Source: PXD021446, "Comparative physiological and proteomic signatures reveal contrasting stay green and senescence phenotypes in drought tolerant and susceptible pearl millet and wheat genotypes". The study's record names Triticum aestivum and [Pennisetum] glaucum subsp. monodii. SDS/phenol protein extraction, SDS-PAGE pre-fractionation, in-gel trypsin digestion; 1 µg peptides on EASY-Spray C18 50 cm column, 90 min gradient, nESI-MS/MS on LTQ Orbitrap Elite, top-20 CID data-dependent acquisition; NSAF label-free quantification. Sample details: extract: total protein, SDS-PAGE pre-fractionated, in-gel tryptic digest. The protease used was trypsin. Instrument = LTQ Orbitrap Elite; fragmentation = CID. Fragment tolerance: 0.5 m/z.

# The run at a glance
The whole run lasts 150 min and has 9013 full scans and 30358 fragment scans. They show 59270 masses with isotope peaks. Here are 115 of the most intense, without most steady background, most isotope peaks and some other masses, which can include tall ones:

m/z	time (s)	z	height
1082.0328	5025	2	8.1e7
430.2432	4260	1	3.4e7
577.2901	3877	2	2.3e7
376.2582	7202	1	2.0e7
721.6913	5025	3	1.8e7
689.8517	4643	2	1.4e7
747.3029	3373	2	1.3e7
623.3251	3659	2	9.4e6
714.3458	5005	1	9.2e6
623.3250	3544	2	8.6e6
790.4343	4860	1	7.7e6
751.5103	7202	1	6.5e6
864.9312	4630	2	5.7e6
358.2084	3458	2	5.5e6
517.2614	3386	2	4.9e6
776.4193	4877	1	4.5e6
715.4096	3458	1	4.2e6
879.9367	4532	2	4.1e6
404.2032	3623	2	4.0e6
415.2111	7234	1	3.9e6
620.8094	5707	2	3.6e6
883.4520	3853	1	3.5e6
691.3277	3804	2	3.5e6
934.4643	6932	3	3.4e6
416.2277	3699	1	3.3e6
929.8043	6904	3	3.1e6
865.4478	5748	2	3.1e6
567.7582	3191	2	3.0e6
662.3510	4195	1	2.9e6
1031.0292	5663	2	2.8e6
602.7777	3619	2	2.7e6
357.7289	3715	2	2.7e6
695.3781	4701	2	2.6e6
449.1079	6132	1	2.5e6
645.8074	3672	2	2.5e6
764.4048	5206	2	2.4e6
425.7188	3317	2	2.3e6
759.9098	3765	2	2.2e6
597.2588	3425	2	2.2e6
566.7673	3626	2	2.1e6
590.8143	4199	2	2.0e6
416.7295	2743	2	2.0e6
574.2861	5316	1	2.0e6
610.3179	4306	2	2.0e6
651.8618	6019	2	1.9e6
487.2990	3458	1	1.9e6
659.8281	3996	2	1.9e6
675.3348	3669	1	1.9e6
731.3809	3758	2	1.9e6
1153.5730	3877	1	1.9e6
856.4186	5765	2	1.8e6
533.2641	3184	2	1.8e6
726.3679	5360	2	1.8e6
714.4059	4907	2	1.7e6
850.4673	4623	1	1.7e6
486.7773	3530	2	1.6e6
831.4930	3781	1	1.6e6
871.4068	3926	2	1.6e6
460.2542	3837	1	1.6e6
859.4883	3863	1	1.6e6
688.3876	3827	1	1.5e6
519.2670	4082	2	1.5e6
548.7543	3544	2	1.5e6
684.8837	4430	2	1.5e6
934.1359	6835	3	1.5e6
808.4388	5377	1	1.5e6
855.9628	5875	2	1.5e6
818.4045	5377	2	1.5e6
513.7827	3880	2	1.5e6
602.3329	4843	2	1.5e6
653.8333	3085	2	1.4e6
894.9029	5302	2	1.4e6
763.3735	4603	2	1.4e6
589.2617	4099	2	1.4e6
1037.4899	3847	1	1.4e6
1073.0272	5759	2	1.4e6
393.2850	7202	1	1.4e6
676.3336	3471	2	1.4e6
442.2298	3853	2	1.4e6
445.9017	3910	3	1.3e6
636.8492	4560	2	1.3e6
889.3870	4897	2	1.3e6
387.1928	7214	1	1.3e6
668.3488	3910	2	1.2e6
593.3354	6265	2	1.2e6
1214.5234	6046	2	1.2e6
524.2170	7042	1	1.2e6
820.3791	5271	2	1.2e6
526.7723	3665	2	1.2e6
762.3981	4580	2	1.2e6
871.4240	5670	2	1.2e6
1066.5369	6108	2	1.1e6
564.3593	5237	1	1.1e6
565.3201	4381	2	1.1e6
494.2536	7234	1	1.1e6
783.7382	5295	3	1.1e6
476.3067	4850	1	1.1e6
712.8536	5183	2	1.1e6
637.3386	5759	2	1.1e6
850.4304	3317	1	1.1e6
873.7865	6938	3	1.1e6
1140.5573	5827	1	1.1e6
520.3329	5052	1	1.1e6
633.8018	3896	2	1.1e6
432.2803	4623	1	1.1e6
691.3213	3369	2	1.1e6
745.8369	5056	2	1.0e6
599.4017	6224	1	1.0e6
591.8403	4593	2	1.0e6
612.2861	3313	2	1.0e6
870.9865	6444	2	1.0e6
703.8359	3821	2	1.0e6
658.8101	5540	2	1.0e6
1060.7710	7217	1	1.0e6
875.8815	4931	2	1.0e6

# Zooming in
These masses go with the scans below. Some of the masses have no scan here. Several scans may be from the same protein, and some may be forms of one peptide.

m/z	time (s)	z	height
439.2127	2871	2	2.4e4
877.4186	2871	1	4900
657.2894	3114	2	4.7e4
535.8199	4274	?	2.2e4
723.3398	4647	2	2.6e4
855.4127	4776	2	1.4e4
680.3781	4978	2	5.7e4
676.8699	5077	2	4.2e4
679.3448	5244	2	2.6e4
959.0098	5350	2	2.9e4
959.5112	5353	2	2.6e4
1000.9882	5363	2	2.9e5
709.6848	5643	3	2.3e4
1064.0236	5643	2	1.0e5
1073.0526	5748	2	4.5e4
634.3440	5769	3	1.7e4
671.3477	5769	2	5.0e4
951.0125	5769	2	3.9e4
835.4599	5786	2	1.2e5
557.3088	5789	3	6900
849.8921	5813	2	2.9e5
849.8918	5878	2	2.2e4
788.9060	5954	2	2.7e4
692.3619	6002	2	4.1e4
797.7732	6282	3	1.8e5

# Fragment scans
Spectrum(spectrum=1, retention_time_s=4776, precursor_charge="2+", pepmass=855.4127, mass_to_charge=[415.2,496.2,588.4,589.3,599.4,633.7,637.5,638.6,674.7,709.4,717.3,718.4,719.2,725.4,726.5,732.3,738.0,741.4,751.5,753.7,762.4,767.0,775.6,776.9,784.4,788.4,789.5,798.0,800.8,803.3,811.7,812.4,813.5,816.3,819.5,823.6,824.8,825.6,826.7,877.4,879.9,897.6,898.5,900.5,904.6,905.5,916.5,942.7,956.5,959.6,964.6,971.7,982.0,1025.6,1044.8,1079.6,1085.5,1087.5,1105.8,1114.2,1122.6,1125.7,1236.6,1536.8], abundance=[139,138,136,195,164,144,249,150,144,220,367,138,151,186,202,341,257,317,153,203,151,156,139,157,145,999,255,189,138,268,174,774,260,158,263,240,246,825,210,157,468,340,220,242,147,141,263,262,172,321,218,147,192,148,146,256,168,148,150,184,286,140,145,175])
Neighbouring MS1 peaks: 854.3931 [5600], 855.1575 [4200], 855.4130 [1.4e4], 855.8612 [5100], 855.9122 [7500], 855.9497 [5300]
Top hit: VLDEMYK[Carbamyl]AQDDLAR
Match probability: 40%
Protein: SH3 domain-containing protein (CFC21_058107, A0A9R1GWK6, Triticum aestivum), if the peptide is right
Fragment assignments:
| m/z | ion |
|---|---|
| 588.4 | b5 |
| 589.3 | y5 |
| 717.3 | y6 |
| 718.4 | y6 iso1 |
| 751.5 | b6 |
| 788.4 | y7 |
| 789.5 | y7 iso1 |
| 904.6 | b7-H2O |
| 959.6 | y8 |
| 1122.6 | y9 |
| 1236.6 | b10 |

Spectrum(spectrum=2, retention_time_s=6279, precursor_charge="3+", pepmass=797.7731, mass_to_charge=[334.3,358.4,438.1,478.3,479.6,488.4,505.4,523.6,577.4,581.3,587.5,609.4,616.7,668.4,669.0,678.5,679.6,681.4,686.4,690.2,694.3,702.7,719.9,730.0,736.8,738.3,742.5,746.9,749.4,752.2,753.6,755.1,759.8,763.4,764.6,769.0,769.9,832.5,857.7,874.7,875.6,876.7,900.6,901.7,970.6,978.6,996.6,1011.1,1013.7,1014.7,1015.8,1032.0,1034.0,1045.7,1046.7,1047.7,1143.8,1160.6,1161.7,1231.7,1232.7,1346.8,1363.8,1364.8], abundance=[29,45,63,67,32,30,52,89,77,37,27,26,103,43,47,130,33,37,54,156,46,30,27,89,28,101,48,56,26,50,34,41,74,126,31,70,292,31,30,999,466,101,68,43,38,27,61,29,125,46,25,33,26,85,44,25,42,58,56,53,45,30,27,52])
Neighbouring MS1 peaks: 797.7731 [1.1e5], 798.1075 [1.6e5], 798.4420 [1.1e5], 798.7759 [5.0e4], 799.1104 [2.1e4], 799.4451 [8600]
Top hit: unknown

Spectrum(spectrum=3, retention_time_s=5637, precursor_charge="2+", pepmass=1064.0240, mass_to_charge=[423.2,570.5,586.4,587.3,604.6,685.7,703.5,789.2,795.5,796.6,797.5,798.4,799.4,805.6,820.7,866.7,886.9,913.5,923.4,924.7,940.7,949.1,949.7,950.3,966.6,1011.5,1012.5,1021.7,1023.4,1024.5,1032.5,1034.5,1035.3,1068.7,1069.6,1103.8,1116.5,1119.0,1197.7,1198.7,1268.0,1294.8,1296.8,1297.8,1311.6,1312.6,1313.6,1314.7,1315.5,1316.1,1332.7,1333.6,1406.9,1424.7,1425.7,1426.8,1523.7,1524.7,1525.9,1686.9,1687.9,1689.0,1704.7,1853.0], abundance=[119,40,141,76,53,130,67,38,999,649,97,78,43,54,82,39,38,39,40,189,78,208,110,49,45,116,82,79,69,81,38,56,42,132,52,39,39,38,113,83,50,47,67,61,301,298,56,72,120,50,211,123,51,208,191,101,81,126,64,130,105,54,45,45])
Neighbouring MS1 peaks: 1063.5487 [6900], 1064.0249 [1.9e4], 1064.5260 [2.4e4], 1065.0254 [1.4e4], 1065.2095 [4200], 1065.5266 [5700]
Top hit: ETPLYVINEGSEPQFFTR
Match probability: 99%
Protein: HP domain-containing protein (LOC123080954, A0A3B6H3Z8, Triticum aestivum)
Fragment assignments:
| m/z | ion |
|---|---|
| 423.2 | y3 or b4-H2O |
| 570.5 | y4 |
| 586.4 | b5-H2O |
| 604.6 | b5 |
| 685.7 | b6-H2O |
| 703.5 | b6 |
| 795.5 | y6 |
| 796.6 | y6 iso1 |
| 913.5 | b8-NH3 |
| 924.7 | y7 |
| 949.1 | y16++ |
| 1011.5 | y8 |
| 1012.5 | y8 iso1 |
| 1068.7 | y9 |
| 1069.6 | y9 iso1 |
| 1116.5 | b10 |
| 1197.7 | y10 |
| 1198.7 | y10 iso1 |
| 1311.6 | y11 |
| 1312.6 | y11 iso1 |
| 1314.7 | b12-H2O |
| 1332.7 | b12 |
| 1333.6 | b12 iso1 |
| 1406.9 | y12-H2O |
| 1424.7 | y12 |
| 1425.7 | y12 iso1 |
| 1523.7 | y13 |
| 1686.9 | y14 |

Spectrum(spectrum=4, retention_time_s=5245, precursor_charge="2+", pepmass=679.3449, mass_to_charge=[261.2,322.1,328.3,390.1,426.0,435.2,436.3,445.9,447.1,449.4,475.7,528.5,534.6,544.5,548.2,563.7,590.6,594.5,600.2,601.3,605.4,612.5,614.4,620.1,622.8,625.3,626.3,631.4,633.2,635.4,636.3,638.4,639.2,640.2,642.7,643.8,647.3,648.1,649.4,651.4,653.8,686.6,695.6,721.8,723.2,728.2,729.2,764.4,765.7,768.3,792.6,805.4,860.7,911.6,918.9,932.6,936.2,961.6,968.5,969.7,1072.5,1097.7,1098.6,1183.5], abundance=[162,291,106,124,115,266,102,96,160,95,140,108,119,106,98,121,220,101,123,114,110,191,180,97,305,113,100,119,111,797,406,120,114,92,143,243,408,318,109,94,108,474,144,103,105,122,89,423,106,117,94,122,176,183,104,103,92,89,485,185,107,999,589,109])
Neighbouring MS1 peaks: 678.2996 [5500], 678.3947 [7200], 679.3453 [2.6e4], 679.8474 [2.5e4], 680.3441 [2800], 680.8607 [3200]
Top hit: LM[Oxidation]EGFETVIFR
Match probability: 99%
Protein: HP domain-containing protein (LOC123080954, A0A3B6H3Z8, Triticum aestivum)
Fragment assignments:
| m/z | ion |
|---|---|
| 261.2 | b2 |
| 322.1 | y2 |
| 390.1 | b3 |
| 435.2 | y3 |
| 436.3 | y3 iso1 |
| 447.1 | b4 |
| 534.6 | y4 |
| 594.5 | b5 |
| 622.8 | y10++ |
| 635.4 | y5 |
| 636.3 | y5 iso1 |
| 723.2 | b6 |
| 764.4 | y6 |
| 911.6 | y7 |
| 968.5 | y8 |
| 1097.7 | y9 |
| 1098.6 | y9 iso1 |
| 1183.5 | b10 |

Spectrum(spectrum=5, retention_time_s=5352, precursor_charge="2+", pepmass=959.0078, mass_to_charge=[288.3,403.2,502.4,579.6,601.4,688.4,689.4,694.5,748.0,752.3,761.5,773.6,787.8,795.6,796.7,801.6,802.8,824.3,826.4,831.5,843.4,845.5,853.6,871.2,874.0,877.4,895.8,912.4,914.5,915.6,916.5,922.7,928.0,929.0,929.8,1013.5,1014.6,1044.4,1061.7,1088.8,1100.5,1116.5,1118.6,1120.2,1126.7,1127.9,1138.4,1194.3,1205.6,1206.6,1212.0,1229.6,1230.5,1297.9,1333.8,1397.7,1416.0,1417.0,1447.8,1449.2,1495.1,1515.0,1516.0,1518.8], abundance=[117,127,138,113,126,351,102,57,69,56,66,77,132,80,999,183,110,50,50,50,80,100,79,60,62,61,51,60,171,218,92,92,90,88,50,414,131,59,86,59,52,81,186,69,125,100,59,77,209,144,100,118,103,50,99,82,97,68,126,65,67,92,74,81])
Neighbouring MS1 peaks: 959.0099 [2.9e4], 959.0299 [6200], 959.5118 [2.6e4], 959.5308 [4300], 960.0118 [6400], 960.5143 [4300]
Top hit: EVVAANQSGM[Oxidation]ILSVVDLR
Match probability: 99%
Protein: non-specific serine/threonine protein kinase (LOC123081069, A0A3B6H4X8, Triticum aestivum)
Fragment assignments:
| m/z | ion |
|---|---|
| 288.3 | y2 |
| 403.2 | y3 |
| 502.4 | y4 |
| 601.4 | y5 |
| 688.4 | y6 |
| 689.4 | y6 iso1 |
| 694.5 | b7-H2O |
| 795.6 | y15++ |
| 801.6 | y7 |
| 802.8 | y7 iso1 |
| 914.5 | y8 |
| 1061.7 | y9 |
| 1100.5 | y10-H2O |
| 1116.5 | b11 |
| 1118.6 | y10 |
| 1205.6 | y11 |
| 1206.6 | y11 iso1 |
| 1229.6 | b12 |
| 1230.5 | b12 iso1 |
| 1333.8 | y12 |
| 1397.7 | b14-H2O |
| 1416.0 | b14 |
| 1417.0 | b14 iso1 |
| 1447.8 | y13 |
| 1515.0 | b15 |
| 1516.0 | b15 iso1 |
| 1518.8 | y14 |

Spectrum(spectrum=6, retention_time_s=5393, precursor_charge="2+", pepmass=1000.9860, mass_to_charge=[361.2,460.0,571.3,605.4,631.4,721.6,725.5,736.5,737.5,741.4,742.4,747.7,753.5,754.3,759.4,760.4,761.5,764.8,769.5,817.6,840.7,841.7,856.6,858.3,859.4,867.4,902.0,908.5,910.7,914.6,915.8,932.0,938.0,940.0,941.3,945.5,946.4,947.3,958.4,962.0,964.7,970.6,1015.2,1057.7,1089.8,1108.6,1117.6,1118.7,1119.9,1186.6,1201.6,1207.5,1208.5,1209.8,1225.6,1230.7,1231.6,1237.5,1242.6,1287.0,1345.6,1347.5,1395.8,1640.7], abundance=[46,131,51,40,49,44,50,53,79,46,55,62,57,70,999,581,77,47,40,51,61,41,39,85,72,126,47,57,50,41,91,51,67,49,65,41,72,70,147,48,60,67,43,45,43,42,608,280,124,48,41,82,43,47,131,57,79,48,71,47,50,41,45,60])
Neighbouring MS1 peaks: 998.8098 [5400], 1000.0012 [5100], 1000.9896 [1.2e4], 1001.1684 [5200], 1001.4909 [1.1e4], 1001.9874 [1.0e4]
Top hit: LSLDNNNLDGSVPSDVWR
Match probability: 90%
Protein: non-specific serine/threonine protein kinase (LOC123081069, A0A3B6H4X8, Triticum aestivum)
Fragment assignments:
| m/z | ion |
|---|---|
| 361.2 | y2 |
| 741.4 | y6-H2O |
| 742.4 | y6-NH3 |
| 753.5 | b7-H2O |
| 754.3 | b7-NH3 |
| 759.4 | y6 |
| 760.4 | y6 iso1 |
| 856.6 | a8 |
| 858.3 | y7 |
| 867.4 | b8-NH3 |
| 945.5 | y8 |
| 1117.6 | y10 |
| 1118.7 | y10 iso1 |
| 1225.6 | b12-NH3 |
| 1230.7 | y11 |
| 1242.6 | b12 |
| 1640.7 | b16 |

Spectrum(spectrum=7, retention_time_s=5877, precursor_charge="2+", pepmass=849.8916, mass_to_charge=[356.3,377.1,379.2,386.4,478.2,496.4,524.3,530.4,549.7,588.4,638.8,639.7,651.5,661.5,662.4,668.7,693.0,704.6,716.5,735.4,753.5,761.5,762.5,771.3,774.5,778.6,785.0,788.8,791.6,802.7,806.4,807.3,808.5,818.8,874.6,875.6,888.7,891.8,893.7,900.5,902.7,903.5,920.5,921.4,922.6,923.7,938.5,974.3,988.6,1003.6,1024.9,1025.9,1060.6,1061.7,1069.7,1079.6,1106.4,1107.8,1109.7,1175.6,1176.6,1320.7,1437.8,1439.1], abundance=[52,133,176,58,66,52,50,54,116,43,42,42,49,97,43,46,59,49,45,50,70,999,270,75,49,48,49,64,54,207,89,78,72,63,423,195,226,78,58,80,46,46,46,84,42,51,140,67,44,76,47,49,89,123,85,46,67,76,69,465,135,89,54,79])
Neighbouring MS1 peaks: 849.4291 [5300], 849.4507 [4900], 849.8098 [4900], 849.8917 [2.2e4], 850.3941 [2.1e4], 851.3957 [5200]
Top hit: FNDFDGELPDAVFGR
Match probability: 99%
Protein: Cell wall hydroxyproline-rich glycoprotein (LOC123125512, A0A3B6MXY2, Triticum aestivum)
Fragment assignments:
| m/z | ion |
|---|---|
| 377.1 | b3 |
| 379.2 | y3 |
| 478.2 | y4 |
| 496.4 | a4 |
| 524.3 | b4 |
| 549.7 | y5 |
| 588.4 | y11++ |
| 761.5 | y7 |
| 762.5 | y7 iso1 |
| 874.6 | y8 |
| 875.6 | y8 iso1 |
| 920.5 | b8-H2O |
| 921.4 | b8-NH3 |
| 922.6 | b8-NH3 iso1 |
| 938.5 | b8 |
| 1003.6 | y9 |
| 1060.6 | y10 |
| 1175.6 | y11 |
| 1176.6 | y11 iso1 |
| 1320.7 | b12 |
| 1437.8 | y13 |

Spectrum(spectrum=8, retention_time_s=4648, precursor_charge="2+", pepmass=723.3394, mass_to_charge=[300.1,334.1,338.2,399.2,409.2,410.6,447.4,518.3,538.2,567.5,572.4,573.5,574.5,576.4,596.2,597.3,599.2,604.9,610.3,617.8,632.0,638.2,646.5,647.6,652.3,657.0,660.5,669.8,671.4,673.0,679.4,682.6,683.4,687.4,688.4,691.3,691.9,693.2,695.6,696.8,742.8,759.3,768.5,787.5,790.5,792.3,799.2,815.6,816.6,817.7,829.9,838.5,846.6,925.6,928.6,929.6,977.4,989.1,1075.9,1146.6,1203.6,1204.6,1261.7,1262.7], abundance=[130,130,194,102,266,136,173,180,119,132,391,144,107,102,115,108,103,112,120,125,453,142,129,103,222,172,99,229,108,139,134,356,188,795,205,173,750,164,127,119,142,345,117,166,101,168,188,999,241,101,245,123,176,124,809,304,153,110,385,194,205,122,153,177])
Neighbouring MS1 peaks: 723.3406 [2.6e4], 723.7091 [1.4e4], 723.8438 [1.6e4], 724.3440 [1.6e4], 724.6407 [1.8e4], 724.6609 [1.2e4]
Top hit: ALDAM[Oxidation]LQDYAYR
Match probability: 99%
Protein: Malectin-like domain-containing protein (LOC123096505, A0A3B6JIF8, Triticum aestivum)
Fragment assignments:
| m/z | ion |
|---|---|
| 300.1 | b3 |
| 338.2 | y2 |
| 409.2 | y3 |
| 518.3 | b5 |
| 572.4 | y4 |
| 573.5 | y4 iso1 |
| 687.4 | y5 |
| 688.4 | y5 iso1 |
| 759.3 | b7 |
| 815.6 | y6 |
| 816.6 | y6 iso1 |
| 928.6 | y7 |
| 929.6 | y7 iso1 |
| 1075.9 | y8 |
| 1146.6 | y9 |
| 1261.7 | y10 |

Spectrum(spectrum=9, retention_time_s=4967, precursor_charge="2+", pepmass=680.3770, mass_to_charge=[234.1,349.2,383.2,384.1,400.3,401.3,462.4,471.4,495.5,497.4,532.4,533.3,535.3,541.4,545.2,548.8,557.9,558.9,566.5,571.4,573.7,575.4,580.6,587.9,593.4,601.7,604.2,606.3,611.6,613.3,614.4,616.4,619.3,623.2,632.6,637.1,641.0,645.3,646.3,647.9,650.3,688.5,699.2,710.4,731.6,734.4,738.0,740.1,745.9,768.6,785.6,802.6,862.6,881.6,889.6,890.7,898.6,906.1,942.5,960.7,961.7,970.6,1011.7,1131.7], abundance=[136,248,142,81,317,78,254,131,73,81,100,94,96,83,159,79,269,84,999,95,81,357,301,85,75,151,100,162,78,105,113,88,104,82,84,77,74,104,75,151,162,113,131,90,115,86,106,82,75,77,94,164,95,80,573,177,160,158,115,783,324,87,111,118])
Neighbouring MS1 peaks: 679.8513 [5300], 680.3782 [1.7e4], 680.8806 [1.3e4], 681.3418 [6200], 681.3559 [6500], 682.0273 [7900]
Top hit: DIK[Carbamyl]ASNILLDSK
Match probability: 90%
Protein: non-specific serine/threonine protein kinase (LOC123081069, A0A3B6H4X8, Triticum aestivum)
Fragment assignments:
| m/z | ion |
|---|---|
| 349.2 | y3 |
| 383.2 | b3-NH3 |
| 400.3 | b3 |
| 401.3 | b3 iso1 |
| 462.4 | y4 |
| 471.4 | b4 |
| 541.4 | b5-NH3 |
| 566.5 | y10++ |
| 575.4 | y5 |
| 623.2 | y11++ |
| 688.5 | y6 |
| 768.6 | b7-NH3 |
| 785.6 | b7 |
| 802.6 | y7 |
| 881.6 | b8-NH3 |
| 889.6 | y8 |
| 890.7 | y8 iso1 |
| 898.6 | b8 |
| 960.7 | y9 |
| 961.7 | y9 iso1 |
| 1011.7 | b9 |
| 1131.7 | y10 |

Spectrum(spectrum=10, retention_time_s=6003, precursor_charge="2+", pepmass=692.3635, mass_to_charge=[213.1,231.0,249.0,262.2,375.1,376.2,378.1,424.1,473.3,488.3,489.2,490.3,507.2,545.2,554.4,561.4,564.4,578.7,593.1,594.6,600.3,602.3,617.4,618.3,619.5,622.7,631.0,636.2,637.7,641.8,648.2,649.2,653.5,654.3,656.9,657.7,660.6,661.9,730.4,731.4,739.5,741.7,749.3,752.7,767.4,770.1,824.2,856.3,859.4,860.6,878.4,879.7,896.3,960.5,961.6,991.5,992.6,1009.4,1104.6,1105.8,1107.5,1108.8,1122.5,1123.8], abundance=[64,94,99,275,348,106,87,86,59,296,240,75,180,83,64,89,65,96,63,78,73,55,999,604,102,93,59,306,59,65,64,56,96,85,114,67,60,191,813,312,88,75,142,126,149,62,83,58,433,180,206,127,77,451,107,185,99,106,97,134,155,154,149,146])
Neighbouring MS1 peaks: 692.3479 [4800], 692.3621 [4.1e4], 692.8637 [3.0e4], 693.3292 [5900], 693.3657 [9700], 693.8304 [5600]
Top hit: EFFTEIELLSR
Match probability: 99%
Protein: non-specific serine/threonine protein kinase (LOC123081069, A0A3B6H4X8, Triticum aestivum)
Fragment assignments:
| m/z | ion |
|---|---|
| 262.2 | y2 |
| 375.1 | y3 |
| 376.2 | y3 iso1 |
| 424.1 | b3 |
| 488.3 | y4 |
| 507.2 | b4-H2O |
| 554.4 | y9++ |
| 600.3 | y5-NH3 |
| 617.4 | y5 |
| 636.2 | b5-H2O |
| 730.4 | y6 |
| 731.4 | y6 iso1 |
| 749.3 | b6-H2O |
| 767.4 | b6 |
| 859.4 | y7 |
| 860.6 | y7 iso1 |
| 878.4 | b7-H2O |
| 896.3 | b7 |
| 960.5 | y8 |
| 961.6 | y8 iso1 |
| 991.5 | b8-H2O |
| 992.6 | b8-H2O iso1 |
| 1009.4 | b8 |
| 1104.6 | b9-H2O |
| 1107.5 | y9 |
| 1122.5 | b9 |

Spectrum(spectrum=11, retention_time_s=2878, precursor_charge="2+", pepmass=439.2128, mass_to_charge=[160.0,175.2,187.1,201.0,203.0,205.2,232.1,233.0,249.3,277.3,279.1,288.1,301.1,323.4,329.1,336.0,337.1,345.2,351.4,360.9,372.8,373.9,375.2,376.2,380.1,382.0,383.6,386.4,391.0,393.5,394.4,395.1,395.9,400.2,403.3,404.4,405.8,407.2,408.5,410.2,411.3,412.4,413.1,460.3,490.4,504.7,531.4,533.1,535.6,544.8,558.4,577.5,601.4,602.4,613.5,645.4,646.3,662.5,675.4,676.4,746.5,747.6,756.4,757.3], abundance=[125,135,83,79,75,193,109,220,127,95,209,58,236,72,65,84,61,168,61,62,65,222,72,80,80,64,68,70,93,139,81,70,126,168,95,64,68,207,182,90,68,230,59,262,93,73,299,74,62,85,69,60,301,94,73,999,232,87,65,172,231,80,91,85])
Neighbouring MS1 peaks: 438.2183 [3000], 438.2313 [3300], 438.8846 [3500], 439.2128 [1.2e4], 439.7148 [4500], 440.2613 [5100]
Top hit: MTNADLGR
Match probability: 99%
Protein: Large ribosomal subunit protein uL4 C-terminal domain-containing protein (CFC21_007466, A0A9R1IRE6, Triticum aestivum)
Fragment assignments:
| m/z | ion |
|---|---|
| 175.2 | y1 |
| 205.2 | a2 |
| 232.1 | y2 |
| 233.0 | b2 |
| 329.1 | b3-H2O |
| 345.2 | y3 |
| 373.9 | y7++ |
| 400.2 | b4-H2O |
| 460.3 | y4 |
| 531.4 | y5 |
| 533.1 | b5 |
| 645.4 | y6 |
| 675.4 | a7 |
| 746.5 | y7 |
| 747.6 | y7 iso1 |

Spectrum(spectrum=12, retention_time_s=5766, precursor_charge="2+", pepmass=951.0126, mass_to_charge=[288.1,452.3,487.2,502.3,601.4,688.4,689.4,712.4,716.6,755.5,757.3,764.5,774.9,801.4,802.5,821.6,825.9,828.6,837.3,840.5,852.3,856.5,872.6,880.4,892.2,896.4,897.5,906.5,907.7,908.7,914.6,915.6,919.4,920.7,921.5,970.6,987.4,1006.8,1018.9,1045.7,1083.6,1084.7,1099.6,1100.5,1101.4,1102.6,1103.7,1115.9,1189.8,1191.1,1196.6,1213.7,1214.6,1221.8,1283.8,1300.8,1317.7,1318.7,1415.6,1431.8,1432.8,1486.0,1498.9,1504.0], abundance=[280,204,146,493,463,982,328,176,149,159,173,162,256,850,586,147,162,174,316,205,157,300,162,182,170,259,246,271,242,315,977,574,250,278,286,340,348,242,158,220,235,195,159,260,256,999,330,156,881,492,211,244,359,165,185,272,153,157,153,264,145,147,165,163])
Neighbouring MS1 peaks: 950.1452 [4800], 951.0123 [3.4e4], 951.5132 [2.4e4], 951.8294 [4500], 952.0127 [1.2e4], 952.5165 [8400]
Against scan 5, the neutral mass is about 15.99 Da lighter. The peaks in common include scan 5's y2, y4, y5, y6, y7 and y8. Shifted by that mass: scan 5's b11 to 1100.5, b12 to 1213.7, b15 to 1498.9, y9 to 1045.7, y10 to 1102.6.
Top hit: EVVAANQSGMILSVVDLR
Match probability: 99%
Protein: non-specific serine/threonine protein kinase (LOC123081069, A0A3B6H4X8, Triticum aestivum)
Fragment assignments:
| m/z | ion |
|---|---|
| 288.1 | y2 |
| 452.3 | b5-H2O |
| 502.3 | y4 |
| 601.4 | y5 |
| 688.4 | y6 |
| 689.4 | y6 iso1 |
| 712.4 | b7 |
| 716.6 | y13++ |
| 801.4 | y7 |
| 837.3 | y16++ |
| 856.5 | b9 |
| 914.6 | y8 |
| 915.6 | y8 iso1 |
| 987.4 | b10 |
| 1045.7 | y9 |
| 1083.6 | b11-NH3 |
| 1084.7 | b11-NH3 iso1 |
| 1100.5 | b11 |
| 1102.6 | y10 |
| 1103.7 | y10 iso1 |
| 1189.8 | y11 |
| 1196.6 | b12-NH3 |
| 1213.7 | b12 |
| 1300.8 | b13 or y12-NH3 |
| 1317.7 | y12 |
| 1318.7 | y12 iso1 |
| 1431.8 | y13 |
| 1432.8 | y13 iso1 |
| 1498.9 | b15 |

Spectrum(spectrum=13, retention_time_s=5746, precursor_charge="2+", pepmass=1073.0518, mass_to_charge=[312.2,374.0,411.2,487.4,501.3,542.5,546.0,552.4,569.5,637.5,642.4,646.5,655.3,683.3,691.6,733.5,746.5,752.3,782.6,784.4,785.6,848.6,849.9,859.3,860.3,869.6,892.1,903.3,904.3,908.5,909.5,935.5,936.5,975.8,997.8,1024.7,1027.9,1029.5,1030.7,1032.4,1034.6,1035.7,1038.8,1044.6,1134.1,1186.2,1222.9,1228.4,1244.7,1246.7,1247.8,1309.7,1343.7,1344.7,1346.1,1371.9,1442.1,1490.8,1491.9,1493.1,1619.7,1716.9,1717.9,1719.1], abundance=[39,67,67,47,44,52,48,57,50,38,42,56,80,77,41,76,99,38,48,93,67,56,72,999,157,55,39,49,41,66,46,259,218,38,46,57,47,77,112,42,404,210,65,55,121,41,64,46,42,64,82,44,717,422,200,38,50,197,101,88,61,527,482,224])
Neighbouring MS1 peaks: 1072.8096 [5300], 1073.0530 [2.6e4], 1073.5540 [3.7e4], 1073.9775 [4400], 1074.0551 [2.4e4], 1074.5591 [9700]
Top hit: IESVPEFPLVVSDSAEGIEK
Match probability: 99%
Protein: Large ribosomal subunit protein uL4 C-terminal domain-containing protein (CFC21_007466, A0A9R1IRE6, Triticum aestivum)
Fragment assignments:
| m/z | ion |
|---|---|
| 312.2 | b3-H2O |
| 411.2 | b4-H2O |
| 637.5 | b6-H2O |
| 646.5 | y6 |
| 655.3 | b6 |
| 733.5 | y7 |
| 784.4 | b7-H2O |
| 848.6 | y8 |
| 859.3 | y16++ |
| 908.5 | y17++ |
| 935.5 | y9 |
| 1034.6 | y10 |
| 1035.7 | y10 iso1 |
| 1246.7 | y12 |
| 1343.7 | y13 |
| 1344.7 | y13 iso1 |
| 1490.8 | y14 |
| 1491.9 | y14 iso1 |
| 1716.9 | y16 |
| 1717.9 | y16 iso1 |

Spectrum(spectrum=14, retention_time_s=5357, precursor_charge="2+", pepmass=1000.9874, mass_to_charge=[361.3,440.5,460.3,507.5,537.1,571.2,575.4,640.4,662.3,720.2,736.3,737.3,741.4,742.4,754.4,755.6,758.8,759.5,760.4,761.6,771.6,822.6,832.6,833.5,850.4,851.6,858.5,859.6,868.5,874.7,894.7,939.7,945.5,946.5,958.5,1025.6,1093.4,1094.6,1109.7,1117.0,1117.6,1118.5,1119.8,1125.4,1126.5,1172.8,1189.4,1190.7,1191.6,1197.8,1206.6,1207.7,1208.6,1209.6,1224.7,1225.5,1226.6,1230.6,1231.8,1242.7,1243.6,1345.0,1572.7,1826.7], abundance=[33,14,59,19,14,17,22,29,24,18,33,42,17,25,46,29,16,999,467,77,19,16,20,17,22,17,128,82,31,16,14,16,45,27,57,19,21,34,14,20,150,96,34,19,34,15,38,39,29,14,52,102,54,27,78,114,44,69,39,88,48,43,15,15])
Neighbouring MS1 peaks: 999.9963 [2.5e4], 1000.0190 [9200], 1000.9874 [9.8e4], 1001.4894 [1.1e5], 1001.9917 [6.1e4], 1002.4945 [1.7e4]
Same precursor as scan 6. The peaks in common include that scan's b12, y2, y6, y7, y8, y10 and y11.
Top hit: LSLDNNNLDGSVPSDVWR
Match probability: 99%
Protein: non-specific serine/threonine protein kinase (LOC123081069, A0A3B6H4X8, Triticum aestivum)
Fragment assignments:
| m/z | ion |
|---|---|
| 361.3 | y2 |
| 460.3 | y3 |
| 575.4 | y4 |
| 640.4 | b6-NH3 |
| 662.3 | y5 |
| 742.4 | y6-NH3 |
| 754.4 | b7-NH3 |
| 755.6 | b7-NH3 iso1 |
| 759.5 | y6 |
| 760.4 | y6 iso1 |
| 858.5 | y7 |
| 859.6 | y7 iso1 |
| 945.5 | y8 |
| 946.5 | y8 iso1 |
| 1117.6 | y10 |
| 1118.5 | y10 iso1 |
| 1126.5 | b11-NH3 |
| 1224.7 | b12-H2O |
| 1225.5 | b12-NH3 |
| 1226.6 | b12-NH3 iso1 |
| 1230.6 | y11 |
| 1242.7 | b12 |
| 1243.6 | b12 iso1 |

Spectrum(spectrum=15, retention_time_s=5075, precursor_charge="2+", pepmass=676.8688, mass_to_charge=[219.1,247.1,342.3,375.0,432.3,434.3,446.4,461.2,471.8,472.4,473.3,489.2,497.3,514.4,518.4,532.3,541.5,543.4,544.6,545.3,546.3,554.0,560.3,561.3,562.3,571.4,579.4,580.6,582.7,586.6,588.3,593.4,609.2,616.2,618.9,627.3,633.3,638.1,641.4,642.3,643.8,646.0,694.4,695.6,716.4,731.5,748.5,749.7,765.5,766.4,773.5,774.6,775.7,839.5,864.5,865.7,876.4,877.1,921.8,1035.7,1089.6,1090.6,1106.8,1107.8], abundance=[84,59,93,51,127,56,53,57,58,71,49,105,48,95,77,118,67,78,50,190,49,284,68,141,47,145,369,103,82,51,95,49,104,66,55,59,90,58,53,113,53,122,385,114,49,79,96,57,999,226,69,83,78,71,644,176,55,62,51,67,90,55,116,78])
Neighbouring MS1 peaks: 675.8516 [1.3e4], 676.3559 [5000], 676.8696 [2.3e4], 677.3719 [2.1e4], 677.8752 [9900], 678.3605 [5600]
Top hit: FVAK[Carbamyl]VADFGLSR
Match probability: 90%
Protein: non-specific serine/threonine protein kinase (LOC123081069, A0A3B6H4X8, Triticum aestivum)
Fragment assignments:
| m/z | ion |
|---|---|
| 219.1 | a2 |
| 247.1 | b2 |
| 432.3 | y4 |
| 489.2 | b4 |
| 518.4 | y9++ |
| 554.0 | y10++ |
| 560.3 | a5 |
| 561.3 | y5-H2O |
| 571.4 | b5-NH3 |
| 579.4 | y5 |
| 588.3 | b5 |
| 641.4 | b6-H2O |
| 642.3 | b6-NH3 |
| 694.4 | y6 |
| 765.5 | y7 |
| 766.4 | y7 iso1 |
| 864.5 | y8 |
| 865.7 | y8 iso1 |
| 1035.7 | y9 |
| 1089.6 | y10-NH3 |
| 1090.6 | y10-NH3 iso1 |
| 1106.8 | y10 |
| 1107.8 | y10 iso1 |

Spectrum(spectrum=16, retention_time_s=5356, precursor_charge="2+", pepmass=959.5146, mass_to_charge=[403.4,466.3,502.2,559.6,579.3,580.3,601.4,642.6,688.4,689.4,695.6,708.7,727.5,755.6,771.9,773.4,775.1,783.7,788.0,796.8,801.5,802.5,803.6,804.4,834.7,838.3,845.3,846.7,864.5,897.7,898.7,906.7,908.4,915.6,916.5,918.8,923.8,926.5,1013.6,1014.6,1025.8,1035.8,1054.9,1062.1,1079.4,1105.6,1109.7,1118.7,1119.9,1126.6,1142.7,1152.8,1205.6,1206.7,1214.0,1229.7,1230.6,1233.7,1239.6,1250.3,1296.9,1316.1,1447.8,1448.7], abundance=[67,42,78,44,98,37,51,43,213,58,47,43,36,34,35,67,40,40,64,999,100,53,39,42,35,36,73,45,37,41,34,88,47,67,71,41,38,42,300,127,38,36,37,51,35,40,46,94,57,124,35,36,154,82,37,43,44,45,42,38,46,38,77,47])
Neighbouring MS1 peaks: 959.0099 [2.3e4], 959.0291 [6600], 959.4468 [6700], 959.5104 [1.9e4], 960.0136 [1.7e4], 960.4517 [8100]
Top hit: EVVAANQSGM[Oxidation]ILSVVDLR with an M+1 precursor
Match probability: 98%
Protein: non-specific serine/threonine protein kinase (LOC123081069, A0A3B6H4X8, Triticum aestivum)
Fragment assignments:
| m/z | ion |
|---|---|
| 403.4 | y3 |
| 601.4 | y5 |
| 688.4 | y6 |
| 689.4 | y6 iso1 |
| 801.5 | y7 |
| 802.5 | y7 iso1 |
| 1118.7 | y10 |
| 1119.9 | y10 iso1 |
| 1205.6 | y11 |
| 1206.7 | y11 iso1 |
| 1229.7 | b12 |
| 1447.8 | y13 |
| 1448.7 | y13 iso1 |

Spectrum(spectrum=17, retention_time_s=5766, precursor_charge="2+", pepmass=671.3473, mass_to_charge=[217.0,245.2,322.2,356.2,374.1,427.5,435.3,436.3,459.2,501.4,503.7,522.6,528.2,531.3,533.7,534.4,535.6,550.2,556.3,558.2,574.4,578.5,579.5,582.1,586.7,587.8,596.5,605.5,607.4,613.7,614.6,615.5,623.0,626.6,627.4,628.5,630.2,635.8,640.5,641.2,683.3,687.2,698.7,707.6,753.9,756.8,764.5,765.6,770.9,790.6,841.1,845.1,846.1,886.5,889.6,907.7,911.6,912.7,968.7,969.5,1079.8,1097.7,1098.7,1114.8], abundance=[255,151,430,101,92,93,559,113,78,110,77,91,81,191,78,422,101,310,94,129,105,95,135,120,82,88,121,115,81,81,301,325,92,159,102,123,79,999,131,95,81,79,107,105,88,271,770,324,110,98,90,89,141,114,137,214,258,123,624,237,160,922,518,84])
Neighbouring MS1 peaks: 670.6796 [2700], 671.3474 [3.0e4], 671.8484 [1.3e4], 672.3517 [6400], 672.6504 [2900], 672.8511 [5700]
Against scan 4, this peptide measures about 16.00 Da lighter. Recurring here: that scan's y2, y3, y4, y5, y6, y7, y8 and y9. Shifted by that mass: that scan's b2 to 245.2, b3 to 374.1, b5 to 578.5, b6 to 707.6.
Top hit: LMEGFETVIFR
Match probability: 99%
Protein: HP domain-containing protein (LOC123080954, A0A3B6H3Z8, Triticum aestivum)
Fragment assignments:
| m/z | ion |
|---|---|
| 245.2 | b2 |
| 322.2 | y2 |
| 356.2 | b3-H2O |
| 374.1 | b3 |
| 435.3 | y3 |
| 436.3 | y3 iso1 |
| 534.4 | y4 |
| 535.6 | y4 iso1 |
| 578.5 | b5 |
| 635.8 | y5 |
| 707.6 | b6 |
| 764.5 | y6 |
| 765.6 | y6 iso1 |
| 790.6 | b7-H2O |
| 889.6 | b8-H2O |
| 907.7 | b8 |
| 911.6 | y7 |
| 912.7 | y7 iso1 |
| 968.7 | y8 |
| 969.5 | y8 iso1 |
| 1097.7 | y9 |
| 1098.7 | y9 iso1 |

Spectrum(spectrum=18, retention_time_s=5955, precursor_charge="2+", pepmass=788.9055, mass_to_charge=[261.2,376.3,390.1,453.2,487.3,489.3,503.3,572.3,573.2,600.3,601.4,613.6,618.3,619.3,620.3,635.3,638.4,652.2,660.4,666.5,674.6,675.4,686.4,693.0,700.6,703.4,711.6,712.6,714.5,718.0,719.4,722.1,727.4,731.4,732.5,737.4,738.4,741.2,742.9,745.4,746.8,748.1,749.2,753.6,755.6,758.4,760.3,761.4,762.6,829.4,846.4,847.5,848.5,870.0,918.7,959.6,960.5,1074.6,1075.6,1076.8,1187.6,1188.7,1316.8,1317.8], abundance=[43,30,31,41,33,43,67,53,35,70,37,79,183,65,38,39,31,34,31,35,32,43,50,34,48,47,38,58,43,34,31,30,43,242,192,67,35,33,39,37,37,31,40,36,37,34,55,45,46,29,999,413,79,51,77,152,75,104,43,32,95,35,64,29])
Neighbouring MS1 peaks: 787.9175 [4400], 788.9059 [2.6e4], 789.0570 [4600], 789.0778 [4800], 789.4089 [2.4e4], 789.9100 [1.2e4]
Top hit: FLELDIPMENLSR
Match probability: 99%
Protein: HP domain-containing protein (LOC123080954, A0A3B6H3Z8, Triticum aestivum)
Fragment assignments:
| m/z | ion |
|---|---|
| 261.2 | b2 |
| 489.3 | y4 |
| 503.3 | b4 |
| 618.3 | y5 or b5 |
| 703.4 | a6 |
| 731.4 | b6 |
| 829.4 | y7-NH3 |
| 846.4 | y7 |
| 847.5 | y7 iso1 |
| 959.6 | y8 |
| 960.5 | y8 iso1 |
| 1074.6 | y9 |
| 1075.6 | y9 iso1 |
| 1187.6 | y10 |
| 1188.7 | y10 iso1 |
| 1316.8 | y11 |
| 1317.8 | y11 iso1 |

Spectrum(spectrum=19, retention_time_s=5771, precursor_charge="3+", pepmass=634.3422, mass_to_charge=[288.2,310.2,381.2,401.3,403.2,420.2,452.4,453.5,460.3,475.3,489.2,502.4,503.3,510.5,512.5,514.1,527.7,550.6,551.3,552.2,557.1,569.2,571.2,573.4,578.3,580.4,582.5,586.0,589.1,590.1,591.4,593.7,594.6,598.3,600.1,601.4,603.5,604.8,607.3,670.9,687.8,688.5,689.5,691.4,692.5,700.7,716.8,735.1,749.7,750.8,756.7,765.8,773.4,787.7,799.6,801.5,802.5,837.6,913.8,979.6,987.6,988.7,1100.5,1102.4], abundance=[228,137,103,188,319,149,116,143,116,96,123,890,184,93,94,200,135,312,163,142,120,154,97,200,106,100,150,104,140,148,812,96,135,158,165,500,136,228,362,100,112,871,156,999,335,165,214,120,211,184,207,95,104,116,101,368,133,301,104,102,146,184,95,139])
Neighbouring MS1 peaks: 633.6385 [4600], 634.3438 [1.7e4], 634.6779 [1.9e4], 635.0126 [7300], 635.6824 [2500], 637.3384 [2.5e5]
The same neutral mass as scan 12, in a different charge state and at about the same time. The peaks in common include that scan's b11, y2, y4, y5, y6 and y7.
Top hit: EVVAANQSGMILSVVDLR
Match probability: 98%
Protein: non-specific serine/threonine protein kinase (LOC123081069, A0A3B6H4X8, Triticum aestivum)
Fragment assignments:
| m/z | ion |
|---|---|
| 288.2 | y2 |
| 310.2 | b3-H2O |
| 381.2 | b4-H2O |
| 401.3 | y7++ |
| 403.2 | y3 |
| 502.4 | y4 |
| 503.3 | y4 iso1 |
| 550.6 | b11++ |
| 601.4 | y5 |
| 607.3 | b12++ |
| 688.5 | y6 |
| 689.5 | y6 iso1 |
| 691.4 | b14-H2O++ |
| 700.7 | b14++ |
| 787.7 | y15++ |
| 801.5 | y7 |
| 802.5 | y7 iso1 |
| 1100.5 | b11 |

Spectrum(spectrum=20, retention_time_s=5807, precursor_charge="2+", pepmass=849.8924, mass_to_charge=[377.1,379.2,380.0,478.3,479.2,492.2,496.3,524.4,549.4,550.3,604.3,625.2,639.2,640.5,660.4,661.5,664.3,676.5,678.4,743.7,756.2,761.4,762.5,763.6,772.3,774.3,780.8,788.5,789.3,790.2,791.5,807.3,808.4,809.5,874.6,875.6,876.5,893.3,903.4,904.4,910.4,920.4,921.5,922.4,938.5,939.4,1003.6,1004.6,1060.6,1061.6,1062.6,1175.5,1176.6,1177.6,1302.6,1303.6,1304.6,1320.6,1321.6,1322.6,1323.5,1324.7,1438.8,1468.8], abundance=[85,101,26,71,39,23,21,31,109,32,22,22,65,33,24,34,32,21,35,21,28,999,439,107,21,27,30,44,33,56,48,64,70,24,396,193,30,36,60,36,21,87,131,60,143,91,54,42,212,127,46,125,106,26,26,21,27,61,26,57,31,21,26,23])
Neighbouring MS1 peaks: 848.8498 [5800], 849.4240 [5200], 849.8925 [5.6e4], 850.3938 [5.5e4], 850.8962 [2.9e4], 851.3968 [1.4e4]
Same precursor as scan 7. The peaks in common include that scan's y3, y4, y5, y7, y8, y9, y10 and y11.
Top hit: FNDFDGELPDAVFGR
Match probability: 99%
Protein: Cell wall hydroxyproline-rich glycoprotein (LOC123125512, A0A3B6MXY2, Triticum aestivum)
Fragment assignments:
| m/z | ion |
|---|---|
| 377.1 | b3 |
| 379.2 | y3 |
| 380.0 | y3 iso1 |
| 478.3 | y4 |
| 496.3 | a4 |
| 524.4 | b4 |
| 549.4 | y5 |
| 550.3 | y5 iso1 |
| 639.2 | b5 |
| 664.3 | y6 |
| 678.4 | b6-H2O |
| 761.4 | y7 |
| 762.5 | y7 iso1 |
| 807.3 | b7-H2O |
| 808.4 | b7-NH3 |
| 809.5 | b7-NH3 iso1 |
| 874.6 | y8 |
| 875.6 | y8 iso1 |
| 910.4 | a8 |
| 920.4 | b8-H2O |
| 921.5 | b8-NH3 |
| 922.4 | b8-NH3 iso1 |
| 938.5 | b8 |
| 939.4 | b8 iso1 |
| 1003.6 | y9 |
| 1004.6 | y9 iso1 |
| 1060.6 | y10 |
| 1061.6 | y10 iso1 |
| 1175.5 | y11 |
| 1176.6 | y11 iso1 |
| 1302.6 | b12-H2O |
| 1304.6 | y12-H2O |
| 1320.6 | b12 |
| 1321.6 | b12 iso1 |
| 1322.6 | y12 |
| 1323.5 | y12 iso1 |

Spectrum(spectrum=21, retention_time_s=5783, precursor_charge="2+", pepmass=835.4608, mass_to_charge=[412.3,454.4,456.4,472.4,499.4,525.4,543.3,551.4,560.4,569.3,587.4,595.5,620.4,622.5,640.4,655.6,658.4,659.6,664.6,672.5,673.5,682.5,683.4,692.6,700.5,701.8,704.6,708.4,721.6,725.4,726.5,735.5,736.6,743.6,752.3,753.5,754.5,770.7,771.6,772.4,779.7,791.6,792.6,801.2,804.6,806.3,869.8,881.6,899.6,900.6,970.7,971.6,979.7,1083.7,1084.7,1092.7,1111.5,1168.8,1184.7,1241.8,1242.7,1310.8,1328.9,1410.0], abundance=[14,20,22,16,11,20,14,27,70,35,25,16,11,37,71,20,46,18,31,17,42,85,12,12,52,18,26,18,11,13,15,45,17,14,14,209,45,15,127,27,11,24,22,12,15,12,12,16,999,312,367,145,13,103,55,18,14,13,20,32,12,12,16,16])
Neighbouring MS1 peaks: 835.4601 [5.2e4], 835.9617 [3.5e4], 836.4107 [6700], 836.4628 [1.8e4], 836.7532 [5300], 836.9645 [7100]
Top hit: LDLSGTLAPELGQLSR
Match probability: 99%
Protein: non-specific serine/threonine protein kinase (LOC123081069, A0A3B6H4X8, Triticum aestivum)
Fragment assignments:
| m/z | ion |
|---|---|
| 560.4 | y5 |
| 569.3 | b6-H2O |
| 587.4 | b6 |
| 655.6 | y6-H2O |
| 673.5 | y6 |
| 682.5 | b7-H2O |
| 683.4 | b7-H2O iso1 |
| 700.5 | b7 |
| 753.5 | b8-H2O |
| 754.5 | b8-H2O iso1 |
| 771.6 | b8 |
| 772.4 | b8 iso1 |
| 899.6 | y8 |
| 900.6 | y8 iso1 |
| 970.7 | y9 |
| 971.6 | y9 iso1 |
| 1083.7 | y10 |
| 1084.7 | y10 iso1 |
| 1184.7 | y11 |
| 1241.8 | y12 |
| 1242.7 | y12 iso1 |

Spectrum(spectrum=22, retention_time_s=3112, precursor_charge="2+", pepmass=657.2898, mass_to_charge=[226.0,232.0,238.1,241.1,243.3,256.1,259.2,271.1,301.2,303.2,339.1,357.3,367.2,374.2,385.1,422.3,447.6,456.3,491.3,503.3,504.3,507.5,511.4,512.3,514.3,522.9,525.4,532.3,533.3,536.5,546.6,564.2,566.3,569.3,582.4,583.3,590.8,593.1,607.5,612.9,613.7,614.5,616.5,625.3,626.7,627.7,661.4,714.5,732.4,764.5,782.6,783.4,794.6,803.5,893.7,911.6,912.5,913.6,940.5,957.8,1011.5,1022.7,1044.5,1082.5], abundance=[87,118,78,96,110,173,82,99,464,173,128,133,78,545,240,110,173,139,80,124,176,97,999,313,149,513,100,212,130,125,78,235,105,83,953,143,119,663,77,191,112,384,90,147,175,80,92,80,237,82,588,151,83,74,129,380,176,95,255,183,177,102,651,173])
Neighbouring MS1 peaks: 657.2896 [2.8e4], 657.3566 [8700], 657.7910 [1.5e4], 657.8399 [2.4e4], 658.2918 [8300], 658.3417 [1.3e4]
Top hit: [Acetyl]-SGSEEEAAHAAGR
Match probability: 99%
Protein: non-specific serine/threonine protein kinase (LOC123051979, A0A3B6C213, Triticum aestivum)
Fragment assignments:
| m/z | ion |
|---|---|
| 303.2 | y3 |
| 374.2 | y4 |
| 385.1 | b4-H2O |
| 456.3 | y9++ |
| 504.3 | a5 |
| 511.4 | y5 |
| 512.3 | y5 iso1 |
| 514.3 | b5-H2O |
| 532.3 | b5 |
| 582.4 | y6 |
| 583.3 | y6 iso1 |
| 593.1 | y12++ |
| 661.4 | b6 |
| 732.4 | b7 |
| 764.5 | y8-H2O |
| 782.6 | y8 |
| 783.4 | y8 iso1 |
| 803.5 | b8 |
| 911.6 | y9 |
| 912.5 | y9 iso1 |
| 940.5 | b9 |
| 1011.5 | b10 |
| 1082.5 | b11 |

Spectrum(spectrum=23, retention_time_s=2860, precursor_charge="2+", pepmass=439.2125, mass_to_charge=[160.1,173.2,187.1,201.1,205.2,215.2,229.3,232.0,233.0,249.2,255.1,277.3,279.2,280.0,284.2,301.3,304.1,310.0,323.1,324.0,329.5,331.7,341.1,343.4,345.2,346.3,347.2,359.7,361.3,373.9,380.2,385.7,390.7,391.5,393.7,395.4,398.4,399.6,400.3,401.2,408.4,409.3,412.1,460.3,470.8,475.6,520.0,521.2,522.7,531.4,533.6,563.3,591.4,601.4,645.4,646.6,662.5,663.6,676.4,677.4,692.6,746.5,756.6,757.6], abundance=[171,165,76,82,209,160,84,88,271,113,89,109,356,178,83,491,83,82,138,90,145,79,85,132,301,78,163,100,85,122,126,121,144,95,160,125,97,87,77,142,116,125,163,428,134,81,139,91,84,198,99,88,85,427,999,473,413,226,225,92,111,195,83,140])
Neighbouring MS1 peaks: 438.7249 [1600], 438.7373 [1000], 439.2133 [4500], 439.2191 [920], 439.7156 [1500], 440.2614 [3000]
Same precursor as scan 11 and at about the same time. Recurring here: that scan's b2, y2, y3, y4, y5, y6 and y7.
Top hit: MTNADLGR
Match probability: 99%
Protein: Large ribosomal subunit protein uL4 C-terminal domain-containing protein (CFC21_007466, A0A9R1IRE6, Triticum aestivum)
Fragment assignments:
| m/z | ion |
|---|---|
| 205.2 | a2 |
| 215.2 | b2-H2O or y2-NH3 |
| 232.0 | y2 |
| 233.0 | b2 |
| 345.2 | y3 |
| 347.2 | b3 |
| 400.3 | b4-H2O |
| 401.2 | b4-NH3 |
| 460.3 | y4 |
| 531.4 | y5 |
| 645.4 | y6 |
| 646.6 | y6 iso1 |
| 746.5 | y7 |

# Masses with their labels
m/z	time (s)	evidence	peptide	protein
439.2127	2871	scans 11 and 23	MTNADLGR	Large ribosomal subunit protein uL4 C-terminal domain-containing protein (A0A9R1IRE6)
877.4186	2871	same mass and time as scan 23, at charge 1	MTNADLGR	Large ribosomal subunit protein uL4 C-terminal domain-containing protein (A0A9R1IRE6)
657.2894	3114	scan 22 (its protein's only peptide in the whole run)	[Acetyl]-SGSEEEAAHAAGR	non-specific serine/threonine protein kinase (A0A3B6C213) (rests on one peptide)
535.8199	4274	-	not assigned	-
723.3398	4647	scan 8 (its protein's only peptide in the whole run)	ALDAM[Oxidation]LQDYAYR	Malectin-like domain-containing protein (A0A3B6JIF8) (rests on one peptide)
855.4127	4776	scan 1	VLDEMYK[Carbamyl]AQDDLAR (only a guess)	SH3 domain-containing protein (A0A9R1GWK6), if the peptide is right
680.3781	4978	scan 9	DIK[Carbamyl]ASNILLDSK	non-specific serine/threonine protein kinase (A0A3B6H4X8)
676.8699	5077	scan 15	FVAK[Carbamyl]VADFGLSR	non-specific serine/threonine protein kinase (A0A3B6H4X8)
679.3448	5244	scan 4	LM[Oxidation]EGFETVIFR	HP domain-containing protein (A0A3B6H3Z8)
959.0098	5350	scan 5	EVVAANQSGM[Oxidation]ILSVVDLR	non-specific serine/threonine protein kinase (A0A3B6H4X8)
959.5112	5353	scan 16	EVVAANQSGM[Oxidation]ILSVVDLR with an M+1 precursor	non-specific serine/threonine protein kinase (A0A3B6H4X8)
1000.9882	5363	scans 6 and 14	LSLDNNNLDGSVPSDVWR	non-specific serine/threonine protein kinase (A0A3B6H4X8)
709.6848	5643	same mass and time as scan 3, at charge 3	ETPLYVINEGSEPQFFTR	HP domain-containing protein (A0A3B6H3Z8)
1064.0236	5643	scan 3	ETPLYVINEGSEPQFFTR	HP domain-containing protein (A0A3B6H3Z8)
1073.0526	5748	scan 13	IESVPEFPLVVSDSAEGIEK	Large ribosomal subunit protein uL4 C-terminal domain-containing protein (A0A9R1IRE6)
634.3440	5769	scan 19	EVVAANQSGMILSVVDLR	non-specific serine/threonine protein kinase (A0A3B6H4X8)
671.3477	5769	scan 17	LMEGFETVIFR	HP domain-containing protein (A0A3B6H3Z8)
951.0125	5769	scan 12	EVVAANQSGMILSVVDLR	non-specific serine/threonine protein kinase (A0A3B6H4X8)
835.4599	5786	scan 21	LDLSGTLAPELGQLSR	non-specific serine/threonine protein kinase (A0A3B6H4X8)
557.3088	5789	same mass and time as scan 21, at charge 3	LDLSGTLAPELGQLSR	non-specific serine/threonine protein kinase (A0A3B6H4X8)
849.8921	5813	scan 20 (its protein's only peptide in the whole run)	FNDFDGELPDAVFGR	Cell wall hydroxyproline-rich glycoprotein (A0A3B6MXY2) (rests on one peptide)
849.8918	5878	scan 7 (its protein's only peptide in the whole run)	FNDFDGELPDAVFGR	Cell wall hydroxyproline-rich glycoprotein (A0A3B6MXY2) (rests on one peptide)
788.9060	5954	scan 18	FLELDIPMENLSR	HP domain-containing protein (A0A3B6H3Z8)
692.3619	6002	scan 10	EFFTEIELLSR	non-specific serine/threonine protein kinase (A0A3B6H4X8)
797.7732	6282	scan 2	not assigned	-

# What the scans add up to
- Scans 3, 4, 17 and 18: 3 peptides of HP domain-containing protein (LOC123080954, A0A3B6H3Z8, Triticum aestivum). These scans cover residues 363-373 and 719-749 of its 1007 residues.
- Scans 5, 6, 9, 10, 12, 14, 15, 16, 19 and 21: 6 peptides of non-specific serine/threonine protein kinase (LOC123081069, A0A3B6H4X8, Triticum aestivum). These scans cover residues 89-104, 323-340, 655-665, 739-762 and 830-847 of its 949 residues.
- Scans 11, 13 and 23: 2 peptides of Large ribosomal subunit protein uL4 C-terminal domain-containing protein (CFC21_007466, A0A9R1IRE6, Triticum aestivum). These scans cover residues 147-166 and 288-295 of its 404 residues.